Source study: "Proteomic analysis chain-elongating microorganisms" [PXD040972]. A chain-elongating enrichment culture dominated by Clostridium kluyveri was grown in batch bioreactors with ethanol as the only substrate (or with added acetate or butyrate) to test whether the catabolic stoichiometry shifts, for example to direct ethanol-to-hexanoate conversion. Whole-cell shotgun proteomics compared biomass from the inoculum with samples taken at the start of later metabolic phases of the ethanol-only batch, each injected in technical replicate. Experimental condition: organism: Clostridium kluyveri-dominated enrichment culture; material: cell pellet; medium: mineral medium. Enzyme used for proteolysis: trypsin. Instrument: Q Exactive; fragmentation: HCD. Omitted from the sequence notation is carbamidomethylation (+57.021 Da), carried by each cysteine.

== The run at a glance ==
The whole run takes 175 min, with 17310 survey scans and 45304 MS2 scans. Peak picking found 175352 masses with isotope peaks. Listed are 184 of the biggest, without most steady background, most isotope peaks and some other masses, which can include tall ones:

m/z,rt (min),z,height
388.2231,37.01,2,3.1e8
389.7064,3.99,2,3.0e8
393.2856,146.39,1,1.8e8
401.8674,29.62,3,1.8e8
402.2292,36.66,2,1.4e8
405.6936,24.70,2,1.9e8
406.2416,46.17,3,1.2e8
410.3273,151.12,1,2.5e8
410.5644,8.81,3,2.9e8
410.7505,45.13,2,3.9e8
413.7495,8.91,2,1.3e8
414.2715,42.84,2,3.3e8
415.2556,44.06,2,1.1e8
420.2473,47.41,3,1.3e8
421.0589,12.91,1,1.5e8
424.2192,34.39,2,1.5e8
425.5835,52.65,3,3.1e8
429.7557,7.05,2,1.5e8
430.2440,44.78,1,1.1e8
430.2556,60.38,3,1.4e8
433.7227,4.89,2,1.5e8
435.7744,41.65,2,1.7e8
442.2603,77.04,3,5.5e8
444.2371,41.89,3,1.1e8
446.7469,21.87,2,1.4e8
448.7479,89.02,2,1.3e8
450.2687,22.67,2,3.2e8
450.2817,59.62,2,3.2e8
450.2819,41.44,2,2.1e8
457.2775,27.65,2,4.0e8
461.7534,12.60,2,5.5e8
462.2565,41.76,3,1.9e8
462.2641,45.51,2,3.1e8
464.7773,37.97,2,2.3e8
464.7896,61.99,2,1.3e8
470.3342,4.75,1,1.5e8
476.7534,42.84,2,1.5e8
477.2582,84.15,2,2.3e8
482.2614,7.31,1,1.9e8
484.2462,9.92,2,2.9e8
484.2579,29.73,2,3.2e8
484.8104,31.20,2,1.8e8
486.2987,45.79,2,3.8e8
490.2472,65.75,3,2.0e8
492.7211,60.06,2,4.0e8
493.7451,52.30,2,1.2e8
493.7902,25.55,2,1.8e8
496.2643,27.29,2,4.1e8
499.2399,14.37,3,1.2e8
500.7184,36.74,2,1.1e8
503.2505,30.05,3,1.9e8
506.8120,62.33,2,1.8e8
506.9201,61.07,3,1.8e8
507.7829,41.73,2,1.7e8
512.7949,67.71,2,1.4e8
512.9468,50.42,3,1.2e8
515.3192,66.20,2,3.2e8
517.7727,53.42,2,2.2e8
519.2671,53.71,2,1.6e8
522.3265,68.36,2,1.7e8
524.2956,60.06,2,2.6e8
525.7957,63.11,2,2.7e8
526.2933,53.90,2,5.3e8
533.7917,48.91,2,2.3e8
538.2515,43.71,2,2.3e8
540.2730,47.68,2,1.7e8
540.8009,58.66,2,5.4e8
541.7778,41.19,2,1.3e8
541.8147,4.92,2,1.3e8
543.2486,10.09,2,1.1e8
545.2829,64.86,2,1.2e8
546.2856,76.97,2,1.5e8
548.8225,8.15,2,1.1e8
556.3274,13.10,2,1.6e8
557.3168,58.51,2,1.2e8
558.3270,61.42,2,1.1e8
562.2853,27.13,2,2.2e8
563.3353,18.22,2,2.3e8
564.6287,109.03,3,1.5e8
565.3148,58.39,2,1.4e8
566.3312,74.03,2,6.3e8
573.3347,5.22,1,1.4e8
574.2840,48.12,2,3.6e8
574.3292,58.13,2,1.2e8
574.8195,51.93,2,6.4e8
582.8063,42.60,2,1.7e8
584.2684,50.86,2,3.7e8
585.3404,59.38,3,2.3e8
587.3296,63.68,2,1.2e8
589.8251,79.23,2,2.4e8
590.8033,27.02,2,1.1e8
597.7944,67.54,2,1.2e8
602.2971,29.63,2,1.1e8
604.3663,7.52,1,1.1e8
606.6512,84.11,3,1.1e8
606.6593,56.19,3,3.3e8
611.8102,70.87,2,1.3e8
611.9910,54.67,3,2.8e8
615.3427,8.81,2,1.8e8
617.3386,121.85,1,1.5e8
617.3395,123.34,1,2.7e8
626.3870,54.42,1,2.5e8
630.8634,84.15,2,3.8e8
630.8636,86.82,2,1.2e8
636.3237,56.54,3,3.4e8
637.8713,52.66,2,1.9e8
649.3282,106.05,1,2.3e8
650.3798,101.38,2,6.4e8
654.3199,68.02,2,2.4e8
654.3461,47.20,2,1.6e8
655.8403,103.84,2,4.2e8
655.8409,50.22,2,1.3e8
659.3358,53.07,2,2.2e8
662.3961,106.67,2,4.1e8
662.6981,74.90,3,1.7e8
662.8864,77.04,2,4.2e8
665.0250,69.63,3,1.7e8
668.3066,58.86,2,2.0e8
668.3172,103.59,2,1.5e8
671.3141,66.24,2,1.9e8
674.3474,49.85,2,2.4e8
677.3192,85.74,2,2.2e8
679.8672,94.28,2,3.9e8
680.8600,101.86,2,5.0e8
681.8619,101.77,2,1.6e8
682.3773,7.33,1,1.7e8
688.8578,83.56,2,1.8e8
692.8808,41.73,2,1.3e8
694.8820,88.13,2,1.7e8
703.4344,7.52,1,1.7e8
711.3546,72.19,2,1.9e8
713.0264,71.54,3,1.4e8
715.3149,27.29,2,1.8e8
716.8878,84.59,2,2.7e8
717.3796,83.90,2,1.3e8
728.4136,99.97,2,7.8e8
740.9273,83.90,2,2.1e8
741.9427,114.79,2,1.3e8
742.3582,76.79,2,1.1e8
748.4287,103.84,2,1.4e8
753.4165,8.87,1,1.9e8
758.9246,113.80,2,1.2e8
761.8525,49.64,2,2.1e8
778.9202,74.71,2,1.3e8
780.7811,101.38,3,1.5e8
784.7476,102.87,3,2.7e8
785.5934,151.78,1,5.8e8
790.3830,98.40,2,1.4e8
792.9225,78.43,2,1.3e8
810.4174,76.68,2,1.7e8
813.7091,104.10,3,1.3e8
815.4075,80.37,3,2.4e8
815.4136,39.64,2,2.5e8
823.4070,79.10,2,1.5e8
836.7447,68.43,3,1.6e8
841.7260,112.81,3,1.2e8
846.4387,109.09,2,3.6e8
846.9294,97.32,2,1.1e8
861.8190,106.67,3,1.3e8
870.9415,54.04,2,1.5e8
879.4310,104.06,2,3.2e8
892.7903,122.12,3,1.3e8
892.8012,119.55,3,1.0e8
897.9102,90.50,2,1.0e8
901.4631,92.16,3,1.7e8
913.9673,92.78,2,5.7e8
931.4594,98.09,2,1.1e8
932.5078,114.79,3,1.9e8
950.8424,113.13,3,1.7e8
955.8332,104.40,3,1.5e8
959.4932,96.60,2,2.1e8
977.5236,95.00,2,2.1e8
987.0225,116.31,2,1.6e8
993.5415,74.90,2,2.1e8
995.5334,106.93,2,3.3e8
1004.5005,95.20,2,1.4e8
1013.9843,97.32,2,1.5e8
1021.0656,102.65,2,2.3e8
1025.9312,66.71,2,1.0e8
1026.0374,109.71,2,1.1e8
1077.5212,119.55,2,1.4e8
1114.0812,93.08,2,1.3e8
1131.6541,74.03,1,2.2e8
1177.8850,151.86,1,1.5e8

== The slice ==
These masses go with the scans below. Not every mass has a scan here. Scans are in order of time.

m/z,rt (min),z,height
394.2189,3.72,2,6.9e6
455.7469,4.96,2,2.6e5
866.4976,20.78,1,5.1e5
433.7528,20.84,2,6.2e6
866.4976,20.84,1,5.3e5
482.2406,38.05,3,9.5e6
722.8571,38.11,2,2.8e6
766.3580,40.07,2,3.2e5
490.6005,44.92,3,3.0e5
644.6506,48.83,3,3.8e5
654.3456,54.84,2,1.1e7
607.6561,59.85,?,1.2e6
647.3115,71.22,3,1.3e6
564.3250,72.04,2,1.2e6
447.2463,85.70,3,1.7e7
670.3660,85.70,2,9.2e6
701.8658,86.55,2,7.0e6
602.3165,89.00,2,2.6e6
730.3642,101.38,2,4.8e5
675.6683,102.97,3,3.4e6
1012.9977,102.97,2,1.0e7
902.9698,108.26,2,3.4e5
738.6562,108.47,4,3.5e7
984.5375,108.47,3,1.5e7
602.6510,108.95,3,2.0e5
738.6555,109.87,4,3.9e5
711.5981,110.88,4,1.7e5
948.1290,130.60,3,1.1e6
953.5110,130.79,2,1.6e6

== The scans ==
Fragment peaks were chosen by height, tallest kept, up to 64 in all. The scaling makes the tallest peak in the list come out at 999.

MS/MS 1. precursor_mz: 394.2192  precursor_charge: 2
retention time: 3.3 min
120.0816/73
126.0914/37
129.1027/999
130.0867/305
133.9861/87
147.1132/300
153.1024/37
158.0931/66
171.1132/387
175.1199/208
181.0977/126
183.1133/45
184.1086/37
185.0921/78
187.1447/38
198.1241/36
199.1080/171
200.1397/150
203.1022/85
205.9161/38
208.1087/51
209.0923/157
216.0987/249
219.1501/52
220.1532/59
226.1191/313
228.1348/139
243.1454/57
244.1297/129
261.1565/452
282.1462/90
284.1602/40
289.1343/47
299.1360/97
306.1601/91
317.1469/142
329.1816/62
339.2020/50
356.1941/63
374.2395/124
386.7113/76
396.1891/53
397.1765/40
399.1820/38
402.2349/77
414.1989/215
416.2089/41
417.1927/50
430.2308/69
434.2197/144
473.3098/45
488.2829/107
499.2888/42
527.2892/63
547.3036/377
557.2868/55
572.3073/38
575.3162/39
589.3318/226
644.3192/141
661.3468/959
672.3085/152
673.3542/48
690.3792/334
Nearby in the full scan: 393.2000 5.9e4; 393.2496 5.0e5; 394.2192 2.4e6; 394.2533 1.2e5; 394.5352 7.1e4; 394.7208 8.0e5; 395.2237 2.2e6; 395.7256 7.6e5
Proposed sequence: GIENLNK
Probability correct: 0.75
Could also be: nothing close
Peak labels: 129.1027 (y(1)-H2O), 130.0867 (y(1)-NH3), 147.1132 (y(1)), 153.1024 (b(2)-H2O), 171.1132 (b(2)), 243.1454 (y(2)-H2O), 244.1297 (y(2)-NH3), 261.1565 (y(2)), 282.1462 (b(3)-H2O), 374.2395 (y(3)), 396.1891 (b(4)-H2O), 397.1765 (b(4)-NH3), 414.1989 (b(4)), 488.2829 (y(4)), 499.2888 (a(5)), 527.2892 (b(5))

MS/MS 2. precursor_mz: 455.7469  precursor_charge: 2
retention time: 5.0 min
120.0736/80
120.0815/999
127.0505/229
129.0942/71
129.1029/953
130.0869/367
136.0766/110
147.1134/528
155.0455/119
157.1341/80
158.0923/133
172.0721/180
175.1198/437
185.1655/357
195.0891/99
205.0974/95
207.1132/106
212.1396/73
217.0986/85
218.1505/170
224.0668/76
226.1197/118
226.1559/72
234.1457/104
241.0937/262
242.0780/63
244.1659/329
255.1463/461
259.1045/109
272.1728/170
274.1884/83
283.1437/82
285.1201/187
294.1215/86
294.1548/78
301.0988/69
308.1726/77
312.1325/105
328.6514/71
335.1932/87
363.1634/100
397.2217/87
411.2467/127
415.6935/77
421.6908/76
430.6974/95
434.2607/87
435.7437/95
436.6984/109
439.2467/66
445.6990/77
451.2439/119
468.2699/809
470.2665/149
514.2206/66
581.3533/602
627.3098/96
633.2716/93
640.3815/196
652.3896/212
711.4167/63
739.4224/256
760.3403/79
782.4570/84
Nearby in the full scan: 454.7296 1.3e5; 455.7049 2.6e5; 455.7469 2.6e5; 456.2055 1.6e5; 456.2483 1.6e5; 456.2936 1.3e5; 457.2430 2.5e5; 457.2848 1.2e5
Proposed sequence: GNSAIGHVR
Probability correct: 0.99
Could also be: nothing close
Peak labels: 155.0455 (b(2)-NH3), 158.0923 (y(1)-NH3), 172.0721 (b(2)), 175.1198 (y(1)), 241.0937 (b(3)-H2O), 242.0780 (b(3)-NH3), 259.1045 (b(3)), 274.1884 (y(2)), 294.1548 (internal GHV), 308.1726 (internal IGH), 312.1325 (b(4)-H2O), 411.2467 (y(3)), 451.2439 (y(4)-NH3), 468.2699 (y(4)), 581.3533 (y(5)), 652.3896 (y(6)), 739.4224 (y(7))

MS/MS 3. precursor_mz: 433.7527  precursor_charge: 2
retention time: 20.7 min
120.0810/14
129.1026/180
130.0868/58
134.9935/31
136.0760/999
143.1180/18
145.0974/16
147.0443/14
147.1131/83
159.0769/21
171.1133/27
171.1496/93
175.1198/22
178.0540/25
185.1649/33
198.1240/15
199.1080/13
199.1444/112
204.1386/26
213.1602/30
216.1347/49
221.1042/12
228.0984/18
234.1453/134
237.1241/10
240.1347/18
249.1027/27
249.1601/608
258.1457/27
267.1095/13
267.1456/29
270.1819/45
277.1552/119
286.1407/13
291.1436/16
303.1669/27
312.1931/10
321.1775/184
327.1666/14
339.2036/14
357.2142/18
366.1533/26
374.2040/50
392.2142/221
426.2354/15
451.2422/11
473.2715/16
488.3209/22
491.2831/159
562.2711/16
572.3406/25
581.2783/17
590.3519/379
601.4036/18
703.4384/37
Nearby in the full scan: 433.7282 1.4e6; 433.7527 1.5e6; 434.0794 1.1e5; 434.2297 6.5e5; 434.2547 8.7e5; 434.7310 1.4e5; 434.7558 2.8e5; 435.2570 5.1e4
Proposed sequence: YIVVASSK
Probability correct: 0.99
Could also be: nothing close
Peak labels: 129.1026 (y(1)-H2O), 130.0868 (y(1)-NH3), 136.0760 (immonium Y), 143.1180 (internal VA-CO), 147.1131 (y(1)), 159.0769 (internal AS), 171.1133 (internal VA), 171.1496 (internal VV-CO), 185.1649 (internal IV-CO), 199.1444 (internal VV), 213.1602 (internal IV), 216.1347 (y(2)-H2O), 234.1453 (y(2)), 240.1347 (internal VAS-H2O), 249.1601 (a(2)), 258.1457 (internal VAS), 270.1819 (internal VVA), 277.1552 (b(2)), 303.1669 (y(3)-H2O), 321.1775 (y(3)), 357.2142 (internal VVAS), 374.2040 (y(4)-H2O), 392.2142 (y(4)), 473.2715 (y(5)-H2O), 491.2831 (y(5)), 572.3406 (y(6)-H2O), 590.3519 (y(6)), 703.4384 (y(7))

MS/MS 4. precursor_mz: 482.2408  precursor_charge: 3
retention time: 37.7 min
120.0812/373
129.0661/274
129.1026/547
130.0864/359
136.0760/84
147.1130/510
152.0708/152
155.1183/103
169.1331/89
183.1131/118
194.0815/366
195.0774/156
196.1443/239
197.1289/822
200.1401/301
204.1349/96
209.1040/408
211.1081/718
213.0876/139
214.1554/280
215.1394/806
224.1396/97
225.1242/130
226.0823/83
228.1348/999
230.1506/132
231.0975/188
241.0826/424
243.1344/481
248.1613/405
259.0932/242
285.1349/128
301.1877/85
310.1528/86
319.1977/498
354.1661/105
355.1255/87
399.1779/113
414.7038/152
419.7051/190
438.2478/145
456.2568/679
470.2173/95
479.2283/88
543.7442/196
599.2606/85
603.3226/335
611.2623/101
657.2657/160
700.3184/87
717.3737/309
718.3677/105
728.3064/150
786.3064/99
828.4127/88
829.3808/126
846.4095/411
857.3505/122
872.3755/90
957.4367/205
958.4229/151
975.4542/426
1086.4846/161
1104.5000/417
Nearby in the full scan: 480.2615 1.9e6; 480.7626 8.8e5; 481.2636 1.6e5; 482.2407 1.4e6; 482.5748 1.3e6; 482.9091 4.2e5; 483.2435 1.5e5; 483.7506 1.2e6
Proposed sequence: VQIEEENFHATK
Probability correct: 0.99
Could also be: nothing close
Peak labels: 120.0812 (immonium F), 129.1026 (y(1)-H2O), 130.0864 (y(1)-NH3), 147.1130 (y(1)), 200.1401 (a(2)), 209.1040 (internal HA), 211.1081 (b(2)-NH3), 215.1394 (internal IE-CO), 225.1242 (internal IE-H2O), 228.1348 (b(2)), 230.1506 (y(2)-H2O), 231.0975 (internal EE-CO), 241.0826 (internal EE-H2O), 243.1344 (internal IE), 248.1613 (y(2)), 259.0932 (internal EE), 285.1349 (internal FH), 301.1877 (y(3)-H2O), 310.1528 (internal HAT), 319.1977 (y(3)), 399.1779 (internal NFH), 414.7038 (y(7)-H2O++), 438.2478 (y(4)-H2O), 456.2568 (y(4)), 470.2173 (internal NFHA), 479.2283 (y(8)-H2O++), 543.7442 (y(9)-H2O++), 603.3226 (y(5)), 717.3737 (y(6)), 829.3808 (y(7)-NH3), 846.4095 (y(7)), 957.4367 (y(8)-H2O), 958.4229 (y(8)-NH3), 975.4542 (y(8)), 1086.4846 (y(9)-H2O), 1104.5000 (y(9))

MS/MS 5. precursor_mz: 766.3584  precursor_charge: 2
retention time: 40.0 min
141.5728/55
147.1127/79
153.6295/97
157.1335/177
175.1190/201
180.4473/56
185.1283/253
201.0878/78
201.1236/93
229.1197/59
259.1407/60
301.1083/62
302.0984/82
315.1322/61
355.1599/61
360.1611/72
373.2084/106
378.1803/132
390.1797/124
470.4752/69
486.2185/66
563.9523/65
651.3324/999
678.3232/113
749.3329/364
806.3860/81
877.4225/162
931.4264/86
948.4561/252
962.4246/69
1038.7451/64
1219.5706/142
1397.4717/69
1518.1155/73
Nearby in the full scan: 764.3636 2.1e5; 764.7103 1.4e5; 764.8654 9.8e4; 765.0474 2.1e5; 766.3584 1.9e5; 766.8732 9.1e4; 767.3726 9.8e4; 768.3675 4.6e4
Proposed sequence: no peptide assigned

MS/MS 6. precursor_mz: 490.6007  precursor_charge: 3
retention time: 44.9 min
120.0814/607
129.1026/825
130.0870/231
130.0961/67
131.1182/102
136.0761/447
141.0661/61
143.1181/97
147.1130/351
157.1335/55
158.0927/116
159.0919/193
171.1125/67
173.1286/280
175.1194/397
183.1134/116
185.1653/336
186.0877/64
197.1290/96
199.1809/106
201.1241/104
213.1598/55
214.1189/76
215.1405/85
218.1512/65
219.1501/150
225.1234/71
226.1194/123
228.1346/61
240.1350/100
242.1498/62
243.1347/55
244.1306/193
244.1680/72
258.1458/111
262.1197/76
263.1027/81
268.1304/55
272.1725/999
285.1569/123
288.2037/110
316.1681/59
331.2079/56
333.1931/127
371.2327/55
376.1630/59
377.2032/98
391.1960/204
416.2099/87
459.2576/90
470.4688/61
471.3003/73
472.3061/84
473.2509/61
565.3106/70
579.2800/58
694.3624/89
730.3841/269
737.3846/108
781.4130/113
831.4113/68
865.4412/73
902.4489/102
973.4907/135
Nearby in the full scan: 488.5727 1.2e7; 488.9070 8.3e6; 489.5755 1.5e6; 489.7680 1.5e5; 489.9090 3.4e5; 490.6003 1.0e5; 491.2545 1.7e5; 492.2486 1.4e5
Proposed sequence: IVNAVAAHEIYNR
Probability correct: 0.99
Could also be: nothing close
Peak labels: 136.0761 (immonium Y), 158.0927 (y(1)-NH3), 175.1194 (y(1)), 185.1653 (a(2)), 213.1598 (b(2)), 416.2099 (y(6)++), 565.3106 (y(4)), 831.4113 (y(6)), 902.4489 (y(7)), 973.4907 (y(8))

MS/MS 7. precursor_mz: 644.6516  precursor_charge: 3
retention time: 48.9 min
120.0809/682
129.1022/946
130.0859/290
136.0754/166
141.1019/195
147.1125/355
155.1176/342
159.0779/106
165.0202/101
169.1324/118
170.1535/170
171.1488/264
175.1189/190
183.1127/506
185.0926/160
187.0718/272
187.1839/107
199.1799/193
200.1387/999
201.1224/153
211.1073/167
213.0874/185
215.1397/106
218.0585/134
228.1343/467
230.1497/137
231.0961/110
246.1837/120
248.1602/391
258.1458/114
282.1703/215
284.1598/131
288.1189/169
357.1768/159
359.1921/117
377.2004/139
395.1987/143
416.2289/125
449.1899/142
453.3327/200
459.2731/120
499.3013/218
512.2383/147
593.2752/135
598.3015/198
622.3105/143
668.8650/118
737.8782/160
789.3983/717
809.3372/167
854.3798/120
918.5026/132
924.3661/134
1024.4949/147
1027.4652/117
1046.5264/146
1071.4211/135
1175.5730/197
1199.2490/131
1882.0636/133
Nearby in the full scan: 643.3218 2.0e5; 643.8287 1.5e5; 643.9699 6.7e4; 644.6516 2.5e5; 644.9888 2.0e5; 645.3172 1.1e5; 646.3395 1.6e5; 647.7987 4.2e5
Proposed sequence: NLETEGLEEKPVSEETK
Probability correct: 0.99
Could also be: nothing close
Peak labels: 129.1022 (y(1)-H2O), 130.0859 (y(1)-NH3), 147.1125 (y(1)), 200.1387 (a(2)), 211.1073 (b(2)-NH3), 228.1343 (b(2)), 230.1497 (y(2)-H2O), 248.1602 (y(2)), 284.1598 (internal PVS), 288.1189 (internal TEG), 357.1768 (b(3)), 359.1921 (y(3)-H2O), 377.2004 (y(3)), 395.1987 (y(7)++), 593.2752 (y(5)), 789.3983 (y(7)), 1046.5264 (y(9)), 1175.5730 (y(10))

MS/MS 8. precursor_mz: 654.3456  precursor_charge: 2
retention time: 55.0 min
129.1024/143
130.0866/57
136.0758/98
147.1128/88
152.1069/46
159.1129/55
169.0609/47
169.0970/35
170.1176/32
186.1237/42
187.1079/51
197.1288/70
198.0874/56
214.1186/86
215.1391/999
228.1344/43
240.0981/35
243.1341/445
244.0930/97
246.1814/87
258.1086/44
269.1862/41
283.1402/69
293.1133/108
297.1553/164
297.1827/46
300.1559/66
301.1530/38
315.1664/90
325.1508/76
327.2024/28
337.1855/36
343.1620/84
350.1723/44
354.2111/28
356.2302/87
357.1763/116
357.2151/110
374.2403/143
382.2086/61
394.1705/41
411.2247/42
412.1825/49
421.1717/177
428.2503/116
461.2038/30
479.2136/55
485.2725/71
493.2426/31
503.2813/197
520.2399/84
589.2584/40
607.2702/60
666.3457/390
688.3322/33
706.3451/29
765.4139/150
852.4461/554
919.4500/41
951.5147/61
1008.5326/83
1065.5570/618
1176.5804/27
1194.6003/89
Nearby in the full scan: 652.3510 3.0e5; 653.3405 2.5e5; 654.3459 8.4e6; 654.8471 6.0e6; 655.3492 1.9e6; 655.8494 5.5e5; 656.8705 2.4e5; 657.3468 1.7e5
Proposed sequence: LEGGVSVYEQVK
Probability correct: 0.99
Could also be: nothing close
Peak labels: 129.1024 (y(1)-H2O), 130.0866 (y(1)-NH3), 136.0758 (immonium Y), 147.1128 (y(1)), 159.1129 (internal VS-CO), 169.0970 (internal VS-H2O), 187.1079 (internal VS), 214.1186 (internal GGV), 215.1391 (a(2)), 228.1344 (internal QV), 240.0981 (internal EQ-H2O), 243.1341 (b(2)), 244.0930 (internal EGG), 246.1814 (y(2)), 258.1086 (internal EQ), 293.1133 (internal YE), 300.1559 (b(3)), 301.1530 (internal GGVS), 343.1620 (internal EGGV), 350.1723 (internal SVY), 356.2302 (y(3)-H2O), 357.1763 (b(4)), 357.2151 (y(3)-NH3), 374.2403 (y(3)), 421.1717 (internal YEQ), 479.2136 (internal SVYE), 485.2725 (y(4)-H2O), 503.2813 (y(4)), 520.2399 (internal VYEQ), 666.3457 (y(5)), 765.4139 (y(6)), 852.4461 (y(7)), 951.5147 (y(8)), 1008.5326 (y(9)), 1065.5570 (y(10)), 1176.5804 (y(11)-H2O), 1194.6003 (y(11))

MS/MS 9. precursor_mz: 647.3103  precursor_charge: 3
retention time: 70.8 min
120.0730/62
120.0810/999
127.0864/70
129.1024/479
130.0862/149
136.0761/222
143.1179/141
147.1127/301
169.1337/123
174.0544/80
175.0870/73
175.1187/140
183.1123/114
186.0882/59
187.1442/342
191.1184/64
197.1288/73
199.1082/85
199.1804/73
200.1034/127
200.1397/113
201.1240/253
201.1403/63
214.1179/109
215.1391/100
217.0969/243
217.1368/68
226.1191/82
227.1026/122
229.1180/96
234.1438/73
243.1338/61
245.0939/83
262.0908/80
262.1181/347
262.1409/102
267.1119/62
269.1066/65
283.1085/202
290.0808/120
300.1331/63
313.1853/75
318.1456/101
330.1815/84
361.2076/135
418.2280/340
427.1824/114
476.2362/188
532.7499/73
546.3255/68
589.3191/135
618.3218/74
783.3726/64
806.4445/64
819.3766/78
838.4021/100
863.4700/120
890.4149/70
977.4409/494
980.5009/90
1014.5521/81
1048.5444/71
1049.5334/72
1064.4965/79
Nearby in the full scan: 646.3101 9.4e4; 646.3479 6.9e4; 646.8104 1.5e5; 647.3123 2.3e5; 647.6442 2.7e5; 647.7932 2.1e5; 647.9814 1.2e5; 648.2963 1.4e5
Proposed sequence: FNIDICEGQGPYKPSSK
Probability correct: 0.99
Could also be: nothing close
Peak labels: 120.0810 (immonium F), 129.1024 (y(1)-H2O), 130.0862 (y(1)-NH3), 136.0761 (immonium Y), 147.1127 (y(1)), 234.1438 (y(2)), 245.0939 (b(2)-NH3), 262.1181 (b(2)), 313.1853 (internal KPS), 318.1456 (internal GPY), 418.2280 (y(4)), 546.3255 (y(5)), 783.3726 (y(14)++), 806.4445 (y(7)), 863.4700 (y(8)), 1048.5444 (y(10))

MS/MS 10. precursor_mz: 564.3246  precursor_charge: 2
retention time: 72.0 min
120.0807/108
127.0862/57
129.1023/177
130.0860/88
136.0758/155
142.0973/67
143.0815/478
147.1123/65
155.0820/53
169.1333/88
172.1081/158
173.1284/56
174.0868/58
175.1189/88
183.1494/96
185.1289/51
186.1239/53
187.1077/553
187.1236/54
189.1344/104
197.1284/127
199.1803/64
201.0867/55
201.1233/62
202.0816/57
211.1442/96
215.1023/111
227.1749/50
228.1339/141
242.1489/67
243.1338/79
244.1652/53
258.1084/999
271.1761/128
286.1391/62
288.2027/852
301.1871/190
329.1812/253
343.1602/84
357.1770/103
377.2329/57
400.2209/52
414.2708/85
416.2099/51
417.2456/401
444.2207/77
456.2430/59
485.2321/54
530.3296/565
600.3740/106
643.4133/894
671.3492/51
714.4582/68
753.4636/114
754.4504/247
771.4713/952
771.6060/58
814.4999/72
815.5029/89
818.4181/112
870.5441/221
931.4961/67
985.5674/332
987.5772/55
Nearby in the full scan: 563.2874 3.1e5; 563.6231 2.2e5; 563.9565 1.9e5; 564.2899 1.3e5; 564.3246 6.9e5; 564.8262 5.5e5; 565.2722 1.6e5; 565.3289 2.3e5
Proposed sequence: AADVQLIEVR[+14.0157]
Probability correct: 0.90
Could also be: nothing close
Peak labels: 143.0815 (b(2)), 172.1081 (y(1)-NH3), 187.1077 (internal DV-CO), 189.1344 (y(1)), 199.1803 (internal LI-CO), 215.1023 (internal DV), 227.1749 (internal LI), 228.1339 (internal VQ), 242.1489 (internal QL), 243.1338 (internal IE), 258.1084 (b(3)), 271.1761 (y(2)-NH3), 286.1391 (internal ADV), 288.2027 (y(2)), 329.1812 (a(4)), 343.1602 (internal DVQ), 357.1770 (b(4)), 377.2329 (y(6)-H2O++), 400.2209 (y(3)-NH3), 417.2456 (y(3)), 456.2430 (internal DVQL), 485.2321 (b(5)), 530.3296 (y(4)), 643.4133 (y(5)), 753.4636 (y(6)-H2O), 754.4504 (y(6)-NH3), 771.4713 (y(6)), 870.5441 (y(7)), 985.5674 (y(8))

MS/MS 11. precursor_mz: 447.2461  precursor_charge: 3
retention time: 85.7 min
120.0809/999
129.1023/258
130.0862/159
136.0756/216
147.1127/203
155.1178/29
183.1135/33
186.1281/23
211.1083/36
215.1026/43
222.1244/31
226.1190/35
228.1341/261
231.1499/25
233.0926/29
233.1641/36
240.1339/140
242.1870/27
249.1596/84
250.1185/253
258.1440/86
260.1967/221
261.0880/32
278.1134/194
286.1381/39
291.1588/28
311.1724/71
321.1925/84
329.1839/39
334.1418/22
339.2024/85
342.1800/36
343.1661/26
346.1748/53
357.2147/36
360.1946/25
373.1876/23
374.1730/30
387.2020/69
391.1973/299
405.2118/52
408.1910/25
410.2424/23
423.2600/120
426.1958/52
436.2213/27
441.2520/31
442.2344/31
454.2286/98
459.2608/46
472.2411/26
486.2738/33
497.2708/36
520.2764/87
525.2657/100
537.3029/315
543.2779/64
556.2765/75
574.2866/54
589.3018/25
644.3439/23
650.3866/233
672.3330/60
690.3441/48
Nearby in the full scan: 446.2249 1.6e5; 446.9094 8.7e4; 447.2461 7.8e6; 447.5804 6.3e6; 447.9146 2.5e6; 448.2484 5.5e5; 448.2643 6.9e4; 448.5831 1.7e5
Proposed sequence: EKVDAFLNYIK
Probability correct: 0.99
Could also be: nothing close
Peak labels: 120.0809 (immonium F), 129.1023 (y(1)-H2O), 130.0862 (y(1)-NH3), 136.0756 (immonium Y), 147.1127 (y(1)), 215.1026 (internal VD), 228.1341 (internal LN), 240.1339 (b(2)-H2O), 242.1870 (y(2)-H2O), 250.1185 (internal NY-CO), 258.1440 (b(2)), 260.1967 (y(2)), 278.1134 (internal NY), 286.1381 (internal VDA), 334.1418 (internal DAF), 339.2024 (b(3)-H2O), 357.2147 (b(3)), 391.1973 (internal LNY), 423.2600 (y(3)), 454.2286 (b(4)-H2O), 472.2411 (b(4)), 520.2764 (y(4)-NH3), 525.2657 (b(5)-H2O), 537.3029 (y(4)), 543.2779 (b(5)), 650.3866 (y(5)), 672.3330 (b(6)-H2O), 690.3441 (b(6))

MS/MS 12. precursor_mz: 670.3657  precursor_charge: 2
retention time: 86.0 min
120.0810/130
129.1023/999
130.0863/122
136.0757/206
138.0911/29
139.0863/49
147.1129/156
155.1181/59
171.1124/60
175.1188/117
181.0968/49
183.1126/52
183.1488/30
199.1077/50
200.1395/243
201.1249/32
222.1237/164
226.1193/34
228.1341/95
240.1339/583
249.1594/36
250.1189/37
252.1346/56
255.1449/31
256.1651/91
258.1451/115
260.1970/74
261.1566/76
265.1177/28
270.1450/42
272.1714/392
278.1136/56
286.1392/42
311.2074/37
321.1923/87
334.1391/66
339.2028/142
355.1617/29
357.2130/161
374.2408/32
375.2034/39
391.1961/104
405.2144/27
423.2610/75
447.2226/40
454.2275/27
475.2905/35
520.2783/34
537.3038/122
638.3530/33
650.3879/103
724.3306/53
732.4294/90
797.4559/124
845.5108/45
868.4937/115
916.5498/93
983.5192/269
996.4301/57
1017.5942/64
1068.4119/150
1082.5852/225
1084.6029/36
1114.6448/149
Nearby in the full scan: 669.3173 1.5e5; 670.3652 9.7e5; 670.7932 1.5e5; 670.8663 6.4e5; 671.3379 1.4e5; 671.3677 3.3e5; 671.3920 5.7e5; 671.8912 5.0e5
Same neutral mass as scan 11, in a different charge state and at about the same time. Shared peaks include scan 11's b(2), b(3), y(1), y(2), y(3), y(4) and y(5).
Proposed sequence: EKVDAFLNYIK
Probability correct: 0.99
Could also be: nothing close
Peak labels: 120.0810 (immonium F), 129.1023 (y(1)-H2O), 130.0863 (y(1)-NH3), 136.0757 (immonium Y), 147.1129 (y(1)), 240.1339 (b(2)-H2O), 258.1451 (b(2)), 260.1970 (y(2)), 286.1392 (internal VDA), 334.1391 (internal DAF), 339.2028 (b(3)-H2O), 357.2130 (b(3)), 375.2034 (internal FLN), 391.1961 (internal LNY), 423.2610 (y(3)), 447.2226 (internal DAFL), 454.2275 (b(4)-H2O), 520.2783 (y(4)-NH3), 537.3038 (y(4)), 650.3879 (y(5)), 797.4559 (y(6)), 868.4937 (y(7)), 983.5192 (y(8)), 1082.5852 (y(9))

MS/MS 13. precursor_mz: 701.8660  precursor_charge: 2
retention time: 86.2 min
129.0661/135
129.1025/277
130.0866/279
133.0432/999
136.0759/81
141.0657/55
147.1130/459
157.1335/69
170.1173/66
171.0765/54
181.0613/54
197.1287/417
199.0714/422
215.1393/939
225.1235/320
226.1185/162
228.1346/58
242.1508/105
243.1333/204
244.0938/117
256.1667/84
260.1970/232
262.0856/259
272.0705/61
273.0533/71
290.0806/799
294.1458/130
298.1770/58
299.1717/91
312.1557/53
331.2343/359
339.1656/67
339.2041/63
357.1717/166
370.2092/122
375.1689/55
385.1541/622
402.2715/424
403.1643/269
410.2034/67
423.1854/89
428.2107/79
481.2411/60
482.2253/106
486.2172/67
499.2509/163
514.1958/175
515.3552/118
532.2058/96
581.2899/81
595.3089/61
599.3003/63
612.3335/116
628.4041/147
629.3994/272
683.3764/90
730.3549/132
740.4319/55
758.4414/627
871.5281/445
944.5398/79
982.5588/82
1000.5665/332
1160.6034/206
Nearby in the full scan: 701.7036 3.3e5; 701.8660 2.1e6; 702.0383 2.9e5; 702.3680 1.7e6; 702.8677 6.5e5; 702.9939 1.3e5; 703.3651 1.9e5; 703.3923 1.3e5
Proposed sequence: ELCEIENIAAIK
Probability correct: 0.99
Could also be: nothing close
Peak labels: 129.1025 (y(1)-H2O), 130.0866 (y(1)-NH3), 133.0432 (immonium C(cam)), 147.1130 (y(1)), 215.1393 (a(2)), 225.1235 (b(2)-H2O), 228.1346 (internal NI), 243.1333 (b(2)), 244.0938 (internal EN), 256.1667 (internal IAA), 260.1970 (y(2)), 262.0856 (internal CE-CO), 272.0705 (internal CE-H2O), 290.0806 (internal CE), 299.1717 (internal NIA), 331.2343 (y(3)), 370.2092 (internal NIAA), 375.1689 (a(3)), 385.1541 (b(3)-H2O), 402.2715 (y(4)), 403.1643 (b(3)), 486.2172 (internal EIEN), 514.1958 (b(4)-H2O), 515.3552 (y(5)), 532.2058 (b(4)), 629.3994 (y(6)), 740.4319 (y(7)-H2O), 758.4414 (y(7)), 871.5281 (y(8)), 982.5588 (y(9)-H2O), 1000.5665 (y(9)), 1160.6034 (y(10))

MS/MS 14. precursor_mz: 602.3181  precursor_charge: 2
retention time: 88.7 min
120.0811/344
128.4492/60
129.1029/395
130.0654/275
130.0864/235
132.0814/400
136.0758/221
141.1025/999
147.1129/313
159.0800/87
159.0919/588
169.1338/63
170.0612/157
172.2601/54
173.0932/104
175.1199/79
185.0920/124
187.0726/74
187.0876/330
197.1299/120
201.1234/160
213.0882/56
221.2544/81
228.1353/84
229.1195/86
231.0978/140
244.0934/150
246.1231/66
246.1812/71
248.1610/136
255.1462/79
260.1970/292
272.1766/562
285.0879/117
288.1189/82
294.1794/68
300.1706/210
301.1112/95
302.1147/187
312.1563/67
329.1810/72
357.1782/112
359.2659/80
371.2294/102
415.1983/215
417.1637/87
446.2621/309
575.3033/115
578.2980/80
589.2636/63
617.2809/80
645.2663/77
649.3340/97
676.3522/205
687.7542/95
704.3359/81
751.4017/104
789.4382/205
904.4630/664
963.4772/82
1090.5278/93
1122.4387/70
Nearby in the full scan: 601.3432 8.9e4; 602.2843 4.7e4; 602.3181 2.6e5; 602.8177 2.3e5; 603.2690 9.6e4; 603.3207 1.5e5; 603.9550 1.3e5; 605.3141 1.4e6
Proposed sequence: LWDITEGELK
Probability correct: 0.99
Could also be: nothing close
Peak labels: 129.1029 (y(1)-H2O), 130.0864 (y(1)-NH3), 147.1129 (y(1)), 159.0919 (immonium W), 260.1970 (y(2)), 272.1766 (a(2)), 288.1189 (internal TEG), 300.1706 (b(2)), 371.2294 (y(3)-H2O), 415.1983 (b(3)), 417.1637 (internal TEGE), 446.2621 (y(4)), 575.3033 (y(5)), 676.3522 (y(6)), 789.4382 (y(7)), 904.4630 (y(8))

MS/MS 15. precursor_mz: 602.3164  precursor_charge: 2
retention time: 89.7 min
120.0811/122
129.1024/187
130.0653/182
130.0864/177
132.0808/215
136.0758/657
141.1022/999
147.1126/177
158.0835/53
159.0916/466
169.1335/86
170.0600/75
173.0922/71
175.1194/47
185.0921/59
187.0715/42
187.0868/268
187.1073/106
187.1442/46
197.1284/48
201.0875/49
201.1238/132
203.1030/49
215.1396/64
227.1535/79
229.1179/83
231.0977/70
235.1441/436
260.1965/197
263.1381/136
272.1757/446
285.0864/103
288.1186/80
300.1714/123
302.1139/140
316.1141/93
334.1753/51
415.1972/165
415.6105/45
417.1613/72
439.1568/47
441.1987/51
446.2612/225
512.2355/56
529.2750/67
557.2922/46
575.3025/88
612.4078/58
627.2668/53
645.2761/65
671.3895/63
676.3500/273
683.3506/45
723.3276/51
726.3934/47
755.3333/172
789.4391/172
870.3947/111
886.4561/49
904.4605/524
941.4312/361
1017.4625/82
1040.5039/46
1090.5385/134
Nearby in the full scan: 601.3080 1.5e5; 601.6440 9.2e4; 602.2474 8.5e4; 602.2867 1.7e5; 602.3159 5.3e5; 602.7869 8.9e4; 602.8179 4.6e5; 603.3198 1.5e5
Same precursor as scan 14. Shared peaks include scan 14's b(3), y(1), y(2), y(4), y(5), y(6), y(7) and y(8).
Proposed sequence: LWDITEGELK
Probability correct: 0.99
Could also be: nothing close
Peak labels: 129.1024 (y(1)-H2O), 130.0864 (y(1)-NH3), 147.1126 (y(1)), 159.0916 (immonium W), 260.1965 (y(2)), 272.1757 (a(2)), 288.1186 (internal TEG), 300.1714 (b(2)), 316.1141 (internal EGE), 415.1972 (b(3)), 417.1613 (internal TEGE), 446.2612 (y(4)), 557.2922 (y(5)-H2O), 575.3025 (y(5)), 676.3500 (y(6)), 789.4391 (y(7)), 886.4561 (y(8)-H2O), 904.4605 (y(8)), 1090.5385 (y(9))

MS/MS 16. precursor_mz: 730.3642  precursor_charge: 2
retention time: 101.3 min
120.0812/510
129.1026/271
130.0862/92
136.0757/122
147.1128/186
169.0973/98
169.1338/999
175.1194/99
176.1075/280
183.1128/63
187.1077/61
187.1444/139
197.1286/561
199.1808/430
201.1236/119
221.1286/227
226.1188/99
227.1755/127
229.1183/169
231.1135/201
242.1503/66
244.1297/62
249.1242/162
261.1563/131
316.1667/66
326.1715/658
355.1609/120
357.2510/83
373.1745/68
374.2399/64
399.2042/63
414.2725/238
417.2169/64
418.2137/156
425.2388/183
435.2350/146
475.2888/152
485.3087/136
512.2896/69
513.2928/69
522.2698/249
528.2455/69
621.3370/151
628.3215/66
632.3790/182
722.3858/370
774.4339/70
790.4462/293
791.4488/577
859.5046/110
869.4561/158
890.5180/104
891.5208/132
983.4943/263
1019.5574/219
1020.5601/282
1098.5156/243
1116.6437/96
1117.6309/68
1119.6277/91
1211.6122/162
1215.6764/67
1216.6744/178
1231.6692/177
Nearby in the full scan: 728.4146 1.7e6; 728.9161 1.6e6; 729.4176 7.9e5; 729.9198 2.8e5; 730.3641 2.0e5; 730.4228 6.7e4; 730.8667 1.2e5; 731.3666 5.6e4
Proposed sequence: FTLDNFTVSPYR
Probability correct: 0.99
Could also be: nothing close
Peak labels: 120.0812 (immonium F), 136.0757 (immonium Y), 175.1194 (y(1)), 221.1286 (a(2)), 231.1135 (b(2)-H2O), 249.1242 (b(2)), 418.2137 (y(3)-NH3), 435.2350 (y(3)), 522.2698 (y(4)), 621.3370 (y(5)), 722.3858 (y(6)), 869.4561 (y(7)), 983.4943 (y(8)), 1098.5156 (y(9)), 1211.6122 (y(10))

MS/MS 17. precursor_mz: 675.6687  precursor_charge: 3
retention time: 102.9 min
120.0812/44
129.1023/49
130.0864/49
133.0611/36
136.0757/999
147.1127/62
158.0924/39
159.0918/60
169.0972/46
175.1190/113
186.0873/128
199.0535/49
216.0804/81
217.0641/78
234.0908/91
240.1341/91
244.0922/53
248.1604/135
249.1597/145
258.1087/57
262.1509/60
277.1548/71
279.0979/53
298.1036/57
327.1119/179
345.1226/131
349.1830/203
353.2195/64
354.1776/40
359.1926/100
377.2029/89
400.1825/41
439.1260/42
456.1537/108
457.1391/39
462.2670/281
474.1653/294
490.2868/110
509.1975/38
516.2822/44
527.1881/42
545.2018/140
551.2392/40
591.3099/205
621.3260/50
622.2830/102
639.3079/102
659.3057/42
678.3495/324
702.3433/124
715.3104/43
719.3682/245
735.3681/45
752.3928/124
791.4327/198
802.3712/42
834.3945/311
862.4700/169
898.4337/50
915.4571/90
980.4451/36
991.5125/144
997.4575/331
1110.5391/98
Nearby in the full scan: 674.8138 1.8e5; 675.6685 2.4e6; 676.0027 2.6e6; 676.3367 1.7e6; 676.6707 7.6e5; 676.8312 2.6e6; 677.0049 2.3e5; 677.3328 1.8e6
Proposed sequence: IGDNPAALYLYDQELSSR
Probability correct: 0.99
Could also be: nothing close
Peak labels: 136.0757 (immonium Y), 158.0924 (y(1)-NH3), 169.0972 (internal PA), 175.1190 (y(1)), 240.1341 (internal PAA), 244.0922 (internal DQ), 249.1597 (internal LY-CO), 258.1087 (internal QE), 262.1509 (y(2)), 277.1548 (internal LY), 279.0979 (internal YD), 349.1830 (y(3)), 353.2195 (internal PAAL), 354.1776 (internal NPAA), 400.1825 (b(4)), 462.2670 (y(4)), 516.2822 (internal PAALY), 591.3099 (y(5)), 622.2830 (b(7)-NH3), 639.3079 (b(7)), 702.3433 (y(6)-NH3), 719.3682 (y(6)), 735.3681 (b(8)-NH3), 752.3928 (b(8)), 834.3945 (y(7)), 898.4337 (b(9)-NH3), 915.4571 (b(9)), 997.4575 (y(8)), 1110.5391 (y(9))

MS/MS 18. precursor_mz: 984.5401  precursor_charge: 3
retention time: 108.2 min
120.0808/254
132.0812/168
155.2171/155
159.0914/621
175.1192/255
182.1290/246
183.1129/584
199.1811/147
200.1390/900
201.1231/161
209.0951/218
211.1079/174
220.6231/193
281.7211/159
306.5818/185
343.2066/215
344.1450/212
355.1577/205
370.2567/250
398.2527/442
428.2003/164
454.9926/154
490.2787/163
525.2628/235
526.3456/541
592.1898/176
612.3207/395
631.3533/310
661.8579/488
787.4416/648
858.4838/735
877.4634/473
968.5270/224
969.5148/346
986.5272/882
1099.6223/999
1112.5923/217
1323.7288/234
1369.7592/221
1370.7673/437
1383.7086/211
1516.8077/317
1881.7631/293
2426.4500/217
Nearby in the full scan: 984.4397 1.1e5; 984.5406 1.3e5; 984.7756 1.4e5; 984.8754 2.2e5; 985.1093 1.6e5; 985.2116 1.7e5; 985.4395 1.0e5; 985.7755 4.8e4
Proposed sequence: RAGIKPEQVDEVIFGNVIQAGVGQSLAR
Probability correct: 0.99
Could also be: nothing close
Peak labels: 120.0808 (immonium F), 175.1192 (y(1)), 183.1129 (internal SL-H2O), 201.1231 (internal SL), 344.1450 (internal VDE), 370.2567 (a(4)), 398.2527 (b(4)), 526.3456 (b(5)), 612.3207 (b(11)++), 631.3533 (y(6)), 661.8579 (b(12)++), 787.4416 (y(8)), 858.4838 (y(9)), 877.4634 (b(16)++), 968.5270 (y(10)-H2O), 969.5148 (y(10)-NH3), 986.5272 (y(10)), 1099.6223 (y(11)), 1369.7592 (y(14)), 1516.8077 (y(15))

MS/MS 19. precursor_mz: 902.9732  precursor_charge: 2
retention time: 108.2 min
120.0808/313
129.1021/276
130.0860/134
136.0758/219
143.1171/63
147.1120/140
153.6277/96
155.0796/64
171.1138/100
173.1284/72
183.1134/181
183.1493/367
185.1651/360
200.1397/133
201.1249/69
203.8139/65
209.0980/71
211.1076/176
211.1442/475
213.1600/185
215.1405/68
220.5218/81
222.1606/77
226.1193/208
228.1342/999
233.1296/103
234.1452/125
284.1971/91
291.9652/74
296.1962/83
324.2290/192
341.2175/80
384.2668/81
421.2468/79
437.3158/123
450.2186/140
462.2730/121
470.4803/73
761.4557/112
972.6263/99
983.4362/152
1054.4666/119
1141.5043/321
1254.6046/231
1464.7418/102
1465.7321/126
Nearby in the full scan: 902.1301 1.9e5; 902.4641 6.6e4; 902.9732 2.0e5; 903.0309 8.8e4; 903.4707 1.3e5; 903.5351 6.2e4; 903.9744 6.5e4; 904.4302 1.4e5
Proposed sequence: LNIPLISASMDTVTDSK
Probability correct: 0.99
Could also be: nothing close
Peak labels: 129.1021 (y(1)-H2O), 130.0860 (y(1)-NH3), 147.1120 (y(1)), 200.1397 (a(2)), 211.1076 (b(2)-NH3), 228.1342 (b(2)), 234.1452 (y(2)), 324.2290 (internal IPL), 341.2175 (b(3)), 421.2468 (b(4)-NH3), 437.3158 (internal IPLI), 450.2186 (y(4)), 983.4362 (y(9)), 1054.4666 (y(10)), 1141.5043 (y(11)), 1254.6046 (y(12)), 1464.7418 (y(14))

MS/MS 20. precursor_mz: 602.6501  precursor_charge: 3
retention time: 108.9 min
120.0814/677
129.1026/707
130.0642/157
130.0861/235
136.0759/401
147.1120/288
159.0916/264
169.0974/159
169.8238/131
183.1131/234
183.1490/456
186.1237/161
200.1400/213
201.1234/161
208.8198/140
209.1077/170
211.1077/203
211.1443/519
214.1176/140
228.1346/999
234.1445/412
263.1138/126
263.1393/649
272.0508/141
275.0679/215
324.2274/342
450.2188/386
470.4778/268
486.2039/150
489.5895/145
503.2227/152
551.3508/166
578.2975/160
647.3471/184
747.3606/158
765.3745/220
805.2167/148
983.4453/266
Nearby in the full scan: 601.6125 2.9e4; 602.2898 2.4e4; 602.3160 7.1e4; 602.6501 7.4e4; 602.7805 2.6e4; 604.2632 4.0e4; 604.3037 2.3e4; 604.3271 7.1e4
Proposed sequence: LNIPLISASMDTVTDSK with an M+1 precursor
Probability correct: 0.90
Could also be: nothing close
Peak labels: 129.1026 (y(1)-H2O), 130.0861 (y(1)-NH3), 147.1120 (y(1)), 200.1400 (a(2)), 211.1077 (b(2)-NH3), 228.1346 (b(2)), 234.1445 (y(2)), 324.2274 (internal IPL), 450.2188 (y(4)), 551.3508 (b(5)), 747.3606 (y(7)-H2O), 765.3745 (y(7)), 983.4453 (y(9))

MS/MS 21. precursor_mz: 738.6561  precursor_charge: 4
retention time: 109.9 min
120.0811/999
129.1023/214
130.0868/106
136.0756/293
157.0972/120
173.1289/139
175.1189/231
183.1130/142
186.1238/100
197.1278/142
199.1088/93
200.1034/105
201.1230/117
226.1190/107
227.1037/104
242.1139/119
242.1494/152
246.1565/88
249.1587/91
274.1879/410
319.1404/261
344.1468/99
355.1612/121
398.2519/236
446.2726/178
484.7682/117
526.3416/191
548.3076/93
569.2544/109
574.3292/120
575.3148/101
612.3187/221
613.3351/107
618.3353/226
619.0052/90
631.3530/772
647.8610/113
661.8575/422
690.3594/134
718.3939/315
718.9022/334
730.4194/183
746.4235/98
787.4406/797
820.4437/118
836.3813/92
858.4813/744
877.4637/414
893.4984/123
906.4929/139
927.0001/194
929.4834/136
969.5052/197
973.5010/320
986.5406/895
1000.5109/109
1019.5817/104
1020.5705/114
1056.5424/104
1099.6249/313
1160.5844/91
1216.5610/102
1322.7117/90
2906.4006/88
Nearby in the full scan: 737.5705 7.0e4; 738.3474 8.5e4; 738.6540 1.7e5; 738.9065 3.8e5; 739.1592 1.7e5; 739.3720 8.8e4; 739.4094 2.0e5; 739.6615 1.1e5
Same neutral mass as scan 18, at another charge, but 2 min later. The peaks in common include scan 18's b(12)++, b(16)++, y(1), y(6), y(8), y(9), y(10) and y(11).
Proposed sequence: RAGIKPEQVDEVIFGNVIQAGVGQSLAR
Probability correct: 0.99
Could also be: nothing close
Peak labels: 120.0811 (immonium F), 129.1023 (internal GV-CO), 157.0972 (internal GV), 173.1289 (internal SL-CO), 175.1189 (y(1)), 183.1130 (internal SL-H2O), 199.1088 (internal PE-CO), 200.1034 (internal QA), 201.1230 (internal SL), 227.1037 (internal PE), 242.1494 (internal IQ), 246.1565 (y(2)), 319.1404 (internal FGN), 344.1468 (internal VDE), 355.1612 (internal PEQ), 398.2519 (b(4)), 446.2726 (y(4)), 484.7682 (y(10)-H2O++), 526.3416 (b(5)), 569.2544 (internal PEQVD), 574.3292 (y(5)), 612.3187 (b(11)++), 613.3351 (y(6)-H2O), 618.3353 (b(17)+++), 631.3530 (y(6)), 647.8610 (y(13)-H2O++), 661.8575 (b(12)++), 718.3939 (b(13)++), 718.9022 (b(13)++ 13C), 730.4194 (y(7)), 787.4406 (y(8)), 820.4437 (b(15)++), 858.4813 (y(9)), 877.4637 (b(16)++), 927.0001 (b(17)++), 969.5052 (y(10)-NH3), 986.5406 (y(10)), 1099.6249 (y(11)), 1322.7117 (b(12))

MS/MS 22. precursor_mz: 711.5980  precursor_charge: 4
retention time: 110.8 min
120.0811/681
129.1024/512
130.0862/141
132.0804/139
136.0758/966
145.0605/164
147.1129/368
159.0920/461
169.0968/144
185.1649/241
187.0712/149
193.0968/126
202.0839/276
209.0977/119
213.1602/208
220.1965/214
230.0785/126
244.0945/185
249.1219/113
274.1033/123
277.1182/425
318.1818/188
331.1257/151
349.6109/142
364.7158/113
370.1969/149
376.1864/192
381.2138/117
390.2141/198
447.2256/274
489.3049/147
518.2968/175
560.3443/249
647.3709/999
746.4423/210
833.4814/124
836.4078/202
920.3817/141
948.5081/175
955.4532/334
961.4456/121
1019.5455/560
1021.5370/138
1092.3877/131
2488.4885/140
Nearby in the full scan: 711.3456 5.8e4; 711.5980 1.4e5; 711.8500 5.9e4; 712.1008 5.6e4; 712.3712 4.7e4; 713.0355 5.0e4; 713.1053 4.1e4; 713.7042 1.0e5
Proposed sequence: SNWTTTDNVVLVSGEGYADSVSASALAK with an M+1 precursor
Probability correct: 0.90
Could also be: nothing close
Peak labels: 129.1024 (y(1)-H2O), 130.0862 (y(1)-NH3), 136.0758 (immonium Y), 145.0605 (internal SG), 147.1129 (y(1)), 159.0920 (immonium W), 185.1649 (internal VL-CO), 187.0712 (internal GE), 202.0839 (b(2)), 213.1602 (internal VL), 230.0785 (internal DN), 244.0945 (internal GEG), 274.1033 (internal SGE), 331.1257 (internal TDN), 364.7158 (y(8)-H2O++), 489.3049 (y(5)), 560.3443 (y(6)), 647.3709 (y(7)), 746.4423 (y(8)), 833.4814 (y(9)), 920.3817 (b(8)), 948.5081 (y(10)), 1019.5455 (y(11))

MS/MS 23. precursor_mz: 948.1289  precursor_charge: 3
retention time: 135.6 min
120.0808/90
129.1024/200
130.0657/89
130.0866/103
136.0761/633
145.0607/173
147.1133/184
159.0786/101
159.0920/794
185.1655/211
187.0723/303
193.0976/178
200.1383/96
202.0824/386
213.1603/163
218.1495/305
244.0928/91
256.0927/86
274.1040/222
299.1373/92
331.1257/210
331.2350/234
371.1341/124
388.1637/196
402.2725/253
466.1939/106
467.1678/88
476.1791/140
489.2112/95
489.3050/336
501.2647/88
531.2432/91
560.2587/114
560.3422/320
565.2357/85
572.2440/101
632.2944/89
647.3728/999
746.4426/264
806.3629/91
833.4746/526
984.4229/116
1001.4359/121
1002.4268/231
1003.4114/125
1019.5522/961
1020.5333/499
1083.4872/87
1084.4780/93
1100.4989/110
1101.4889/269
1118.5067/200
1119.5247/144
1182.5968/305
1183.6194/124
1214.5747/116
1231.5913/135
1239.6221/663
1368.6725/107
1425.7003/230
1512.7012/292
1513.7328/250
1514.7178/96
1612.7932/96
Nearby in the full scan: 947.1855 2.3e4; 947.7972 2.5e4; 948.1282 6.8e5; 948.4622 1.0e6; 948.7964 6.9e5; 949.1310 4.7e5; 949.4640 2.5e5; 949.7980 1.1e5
Proposed sequence: SNWTTTDNVVLVSGEGYADSVSASALAK
Probability correct: 0.99
Could also be: nothing close
Peak labels: 129.1024 (y(1)-H2O), 130.0866 (y(1)-NH3), 136.0761 (immonium Y), 145.0607 (internal SG), 147.1133 (y(1)), 159.0786 (internal SA), 159.0920 (immonium W), 185.1655 (internal VL-CO), 187.0723 (internal GE), 200.1383 (y(2)-H2O), 202.0824 (b(2)), 213.1603 (internal VL), 218.1495 (y(2)), 244.0928 (internal GEG), 256.0927 (internal SGE-H2O), 274.1040 (internal SGE), 331.1257 (internal TDN), 331.2350 (y(3)), 371.1341 (b(3)-NH3), 388.1637 (b(3)), 402.2725 (y(4)), 489.2112 (b(4)), 489.3050 (y(5)), 501.2647 (y(11)-H2O++), 560.3422 (y(6)), 572.2440 (b(5)-H2O), 647.3728 (y(7)), 746.4426 (y(8)), 833.4746 (y(9)), 1001.4359 (b(9)-H2O), 1002.4268 (b(9)-NH3), 1019.5522 (y(11)), 1100.4989 (b(10)-H2O), 1101.4889 (b(10)-NH3), 1118.5067 (b(10)), 1182.5968 (y(12)), 1214.5747 (b(11)-NH3), 1231.5913 (b(11)), 1239.6221 (y(13)), 1368.6725 (y(14)), 1425.7003 (y(15)), 1512.7012 (y(16))

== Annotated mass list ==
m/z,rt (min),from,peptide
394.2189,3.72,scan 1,GIENLNK (uncertain)
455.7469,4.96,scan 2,GNSAIGHVR
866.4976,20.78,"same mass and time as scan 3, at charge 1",YIVVASSK
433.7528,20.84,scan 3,YIVVASSK
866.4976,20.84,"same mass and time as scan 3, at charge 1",YIVVASSK
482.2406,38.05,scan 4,VQIEEENFHATK
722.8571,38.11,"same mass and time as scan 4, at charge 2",VQIEEENFHATK
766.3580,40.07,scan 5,unlabelled
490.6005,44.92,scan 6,IVNAVAAHEIYNR
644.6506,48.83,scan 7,NLETEGLEEKPVSEETK
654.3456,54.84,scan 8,LEGGVSVYEQVK
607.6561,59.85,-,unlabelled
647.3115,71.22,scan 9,FNIDICEGQGPYKPSSK
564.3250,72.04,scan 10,AADVQLIEVR[+14.0157]
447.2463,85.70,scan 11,EKVDAFLNYIK
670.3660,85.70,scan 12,EKVDAFLNYIK
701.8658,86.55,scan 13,ELCEIENIAAIK
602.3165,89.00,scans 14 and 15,LWDITEGELK
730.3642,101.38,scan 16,FTLDNFTVSPYR
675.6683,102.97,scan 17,IGDNPAALYLYDQELSSR
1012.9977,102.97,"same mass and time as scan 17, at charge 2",IGDNPAALYLYDQELSSR
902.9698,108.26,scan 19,LNIPLISASMDTVTDSK
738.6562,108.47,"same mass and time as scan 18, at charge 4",RAGIKPEQVDEVIFGNVIQAGVGQSLAR
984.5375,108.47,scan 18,RAGIKPEQVDEVIFGNVIQAGVGQSLAR
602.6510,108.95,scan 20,LNIPLISASMDTVTDSK with an M+1 precursor
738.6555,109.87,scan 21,RAGIKPEQVDEVIFGNVIQAGVGQSLAR
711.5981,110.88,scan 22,SNWTTTDNVVLVSGEGYADSVSASALAK with an M+1 precursor
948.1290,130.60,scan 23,SNWTTTDNVVLVSGEGYADSVSASALAK
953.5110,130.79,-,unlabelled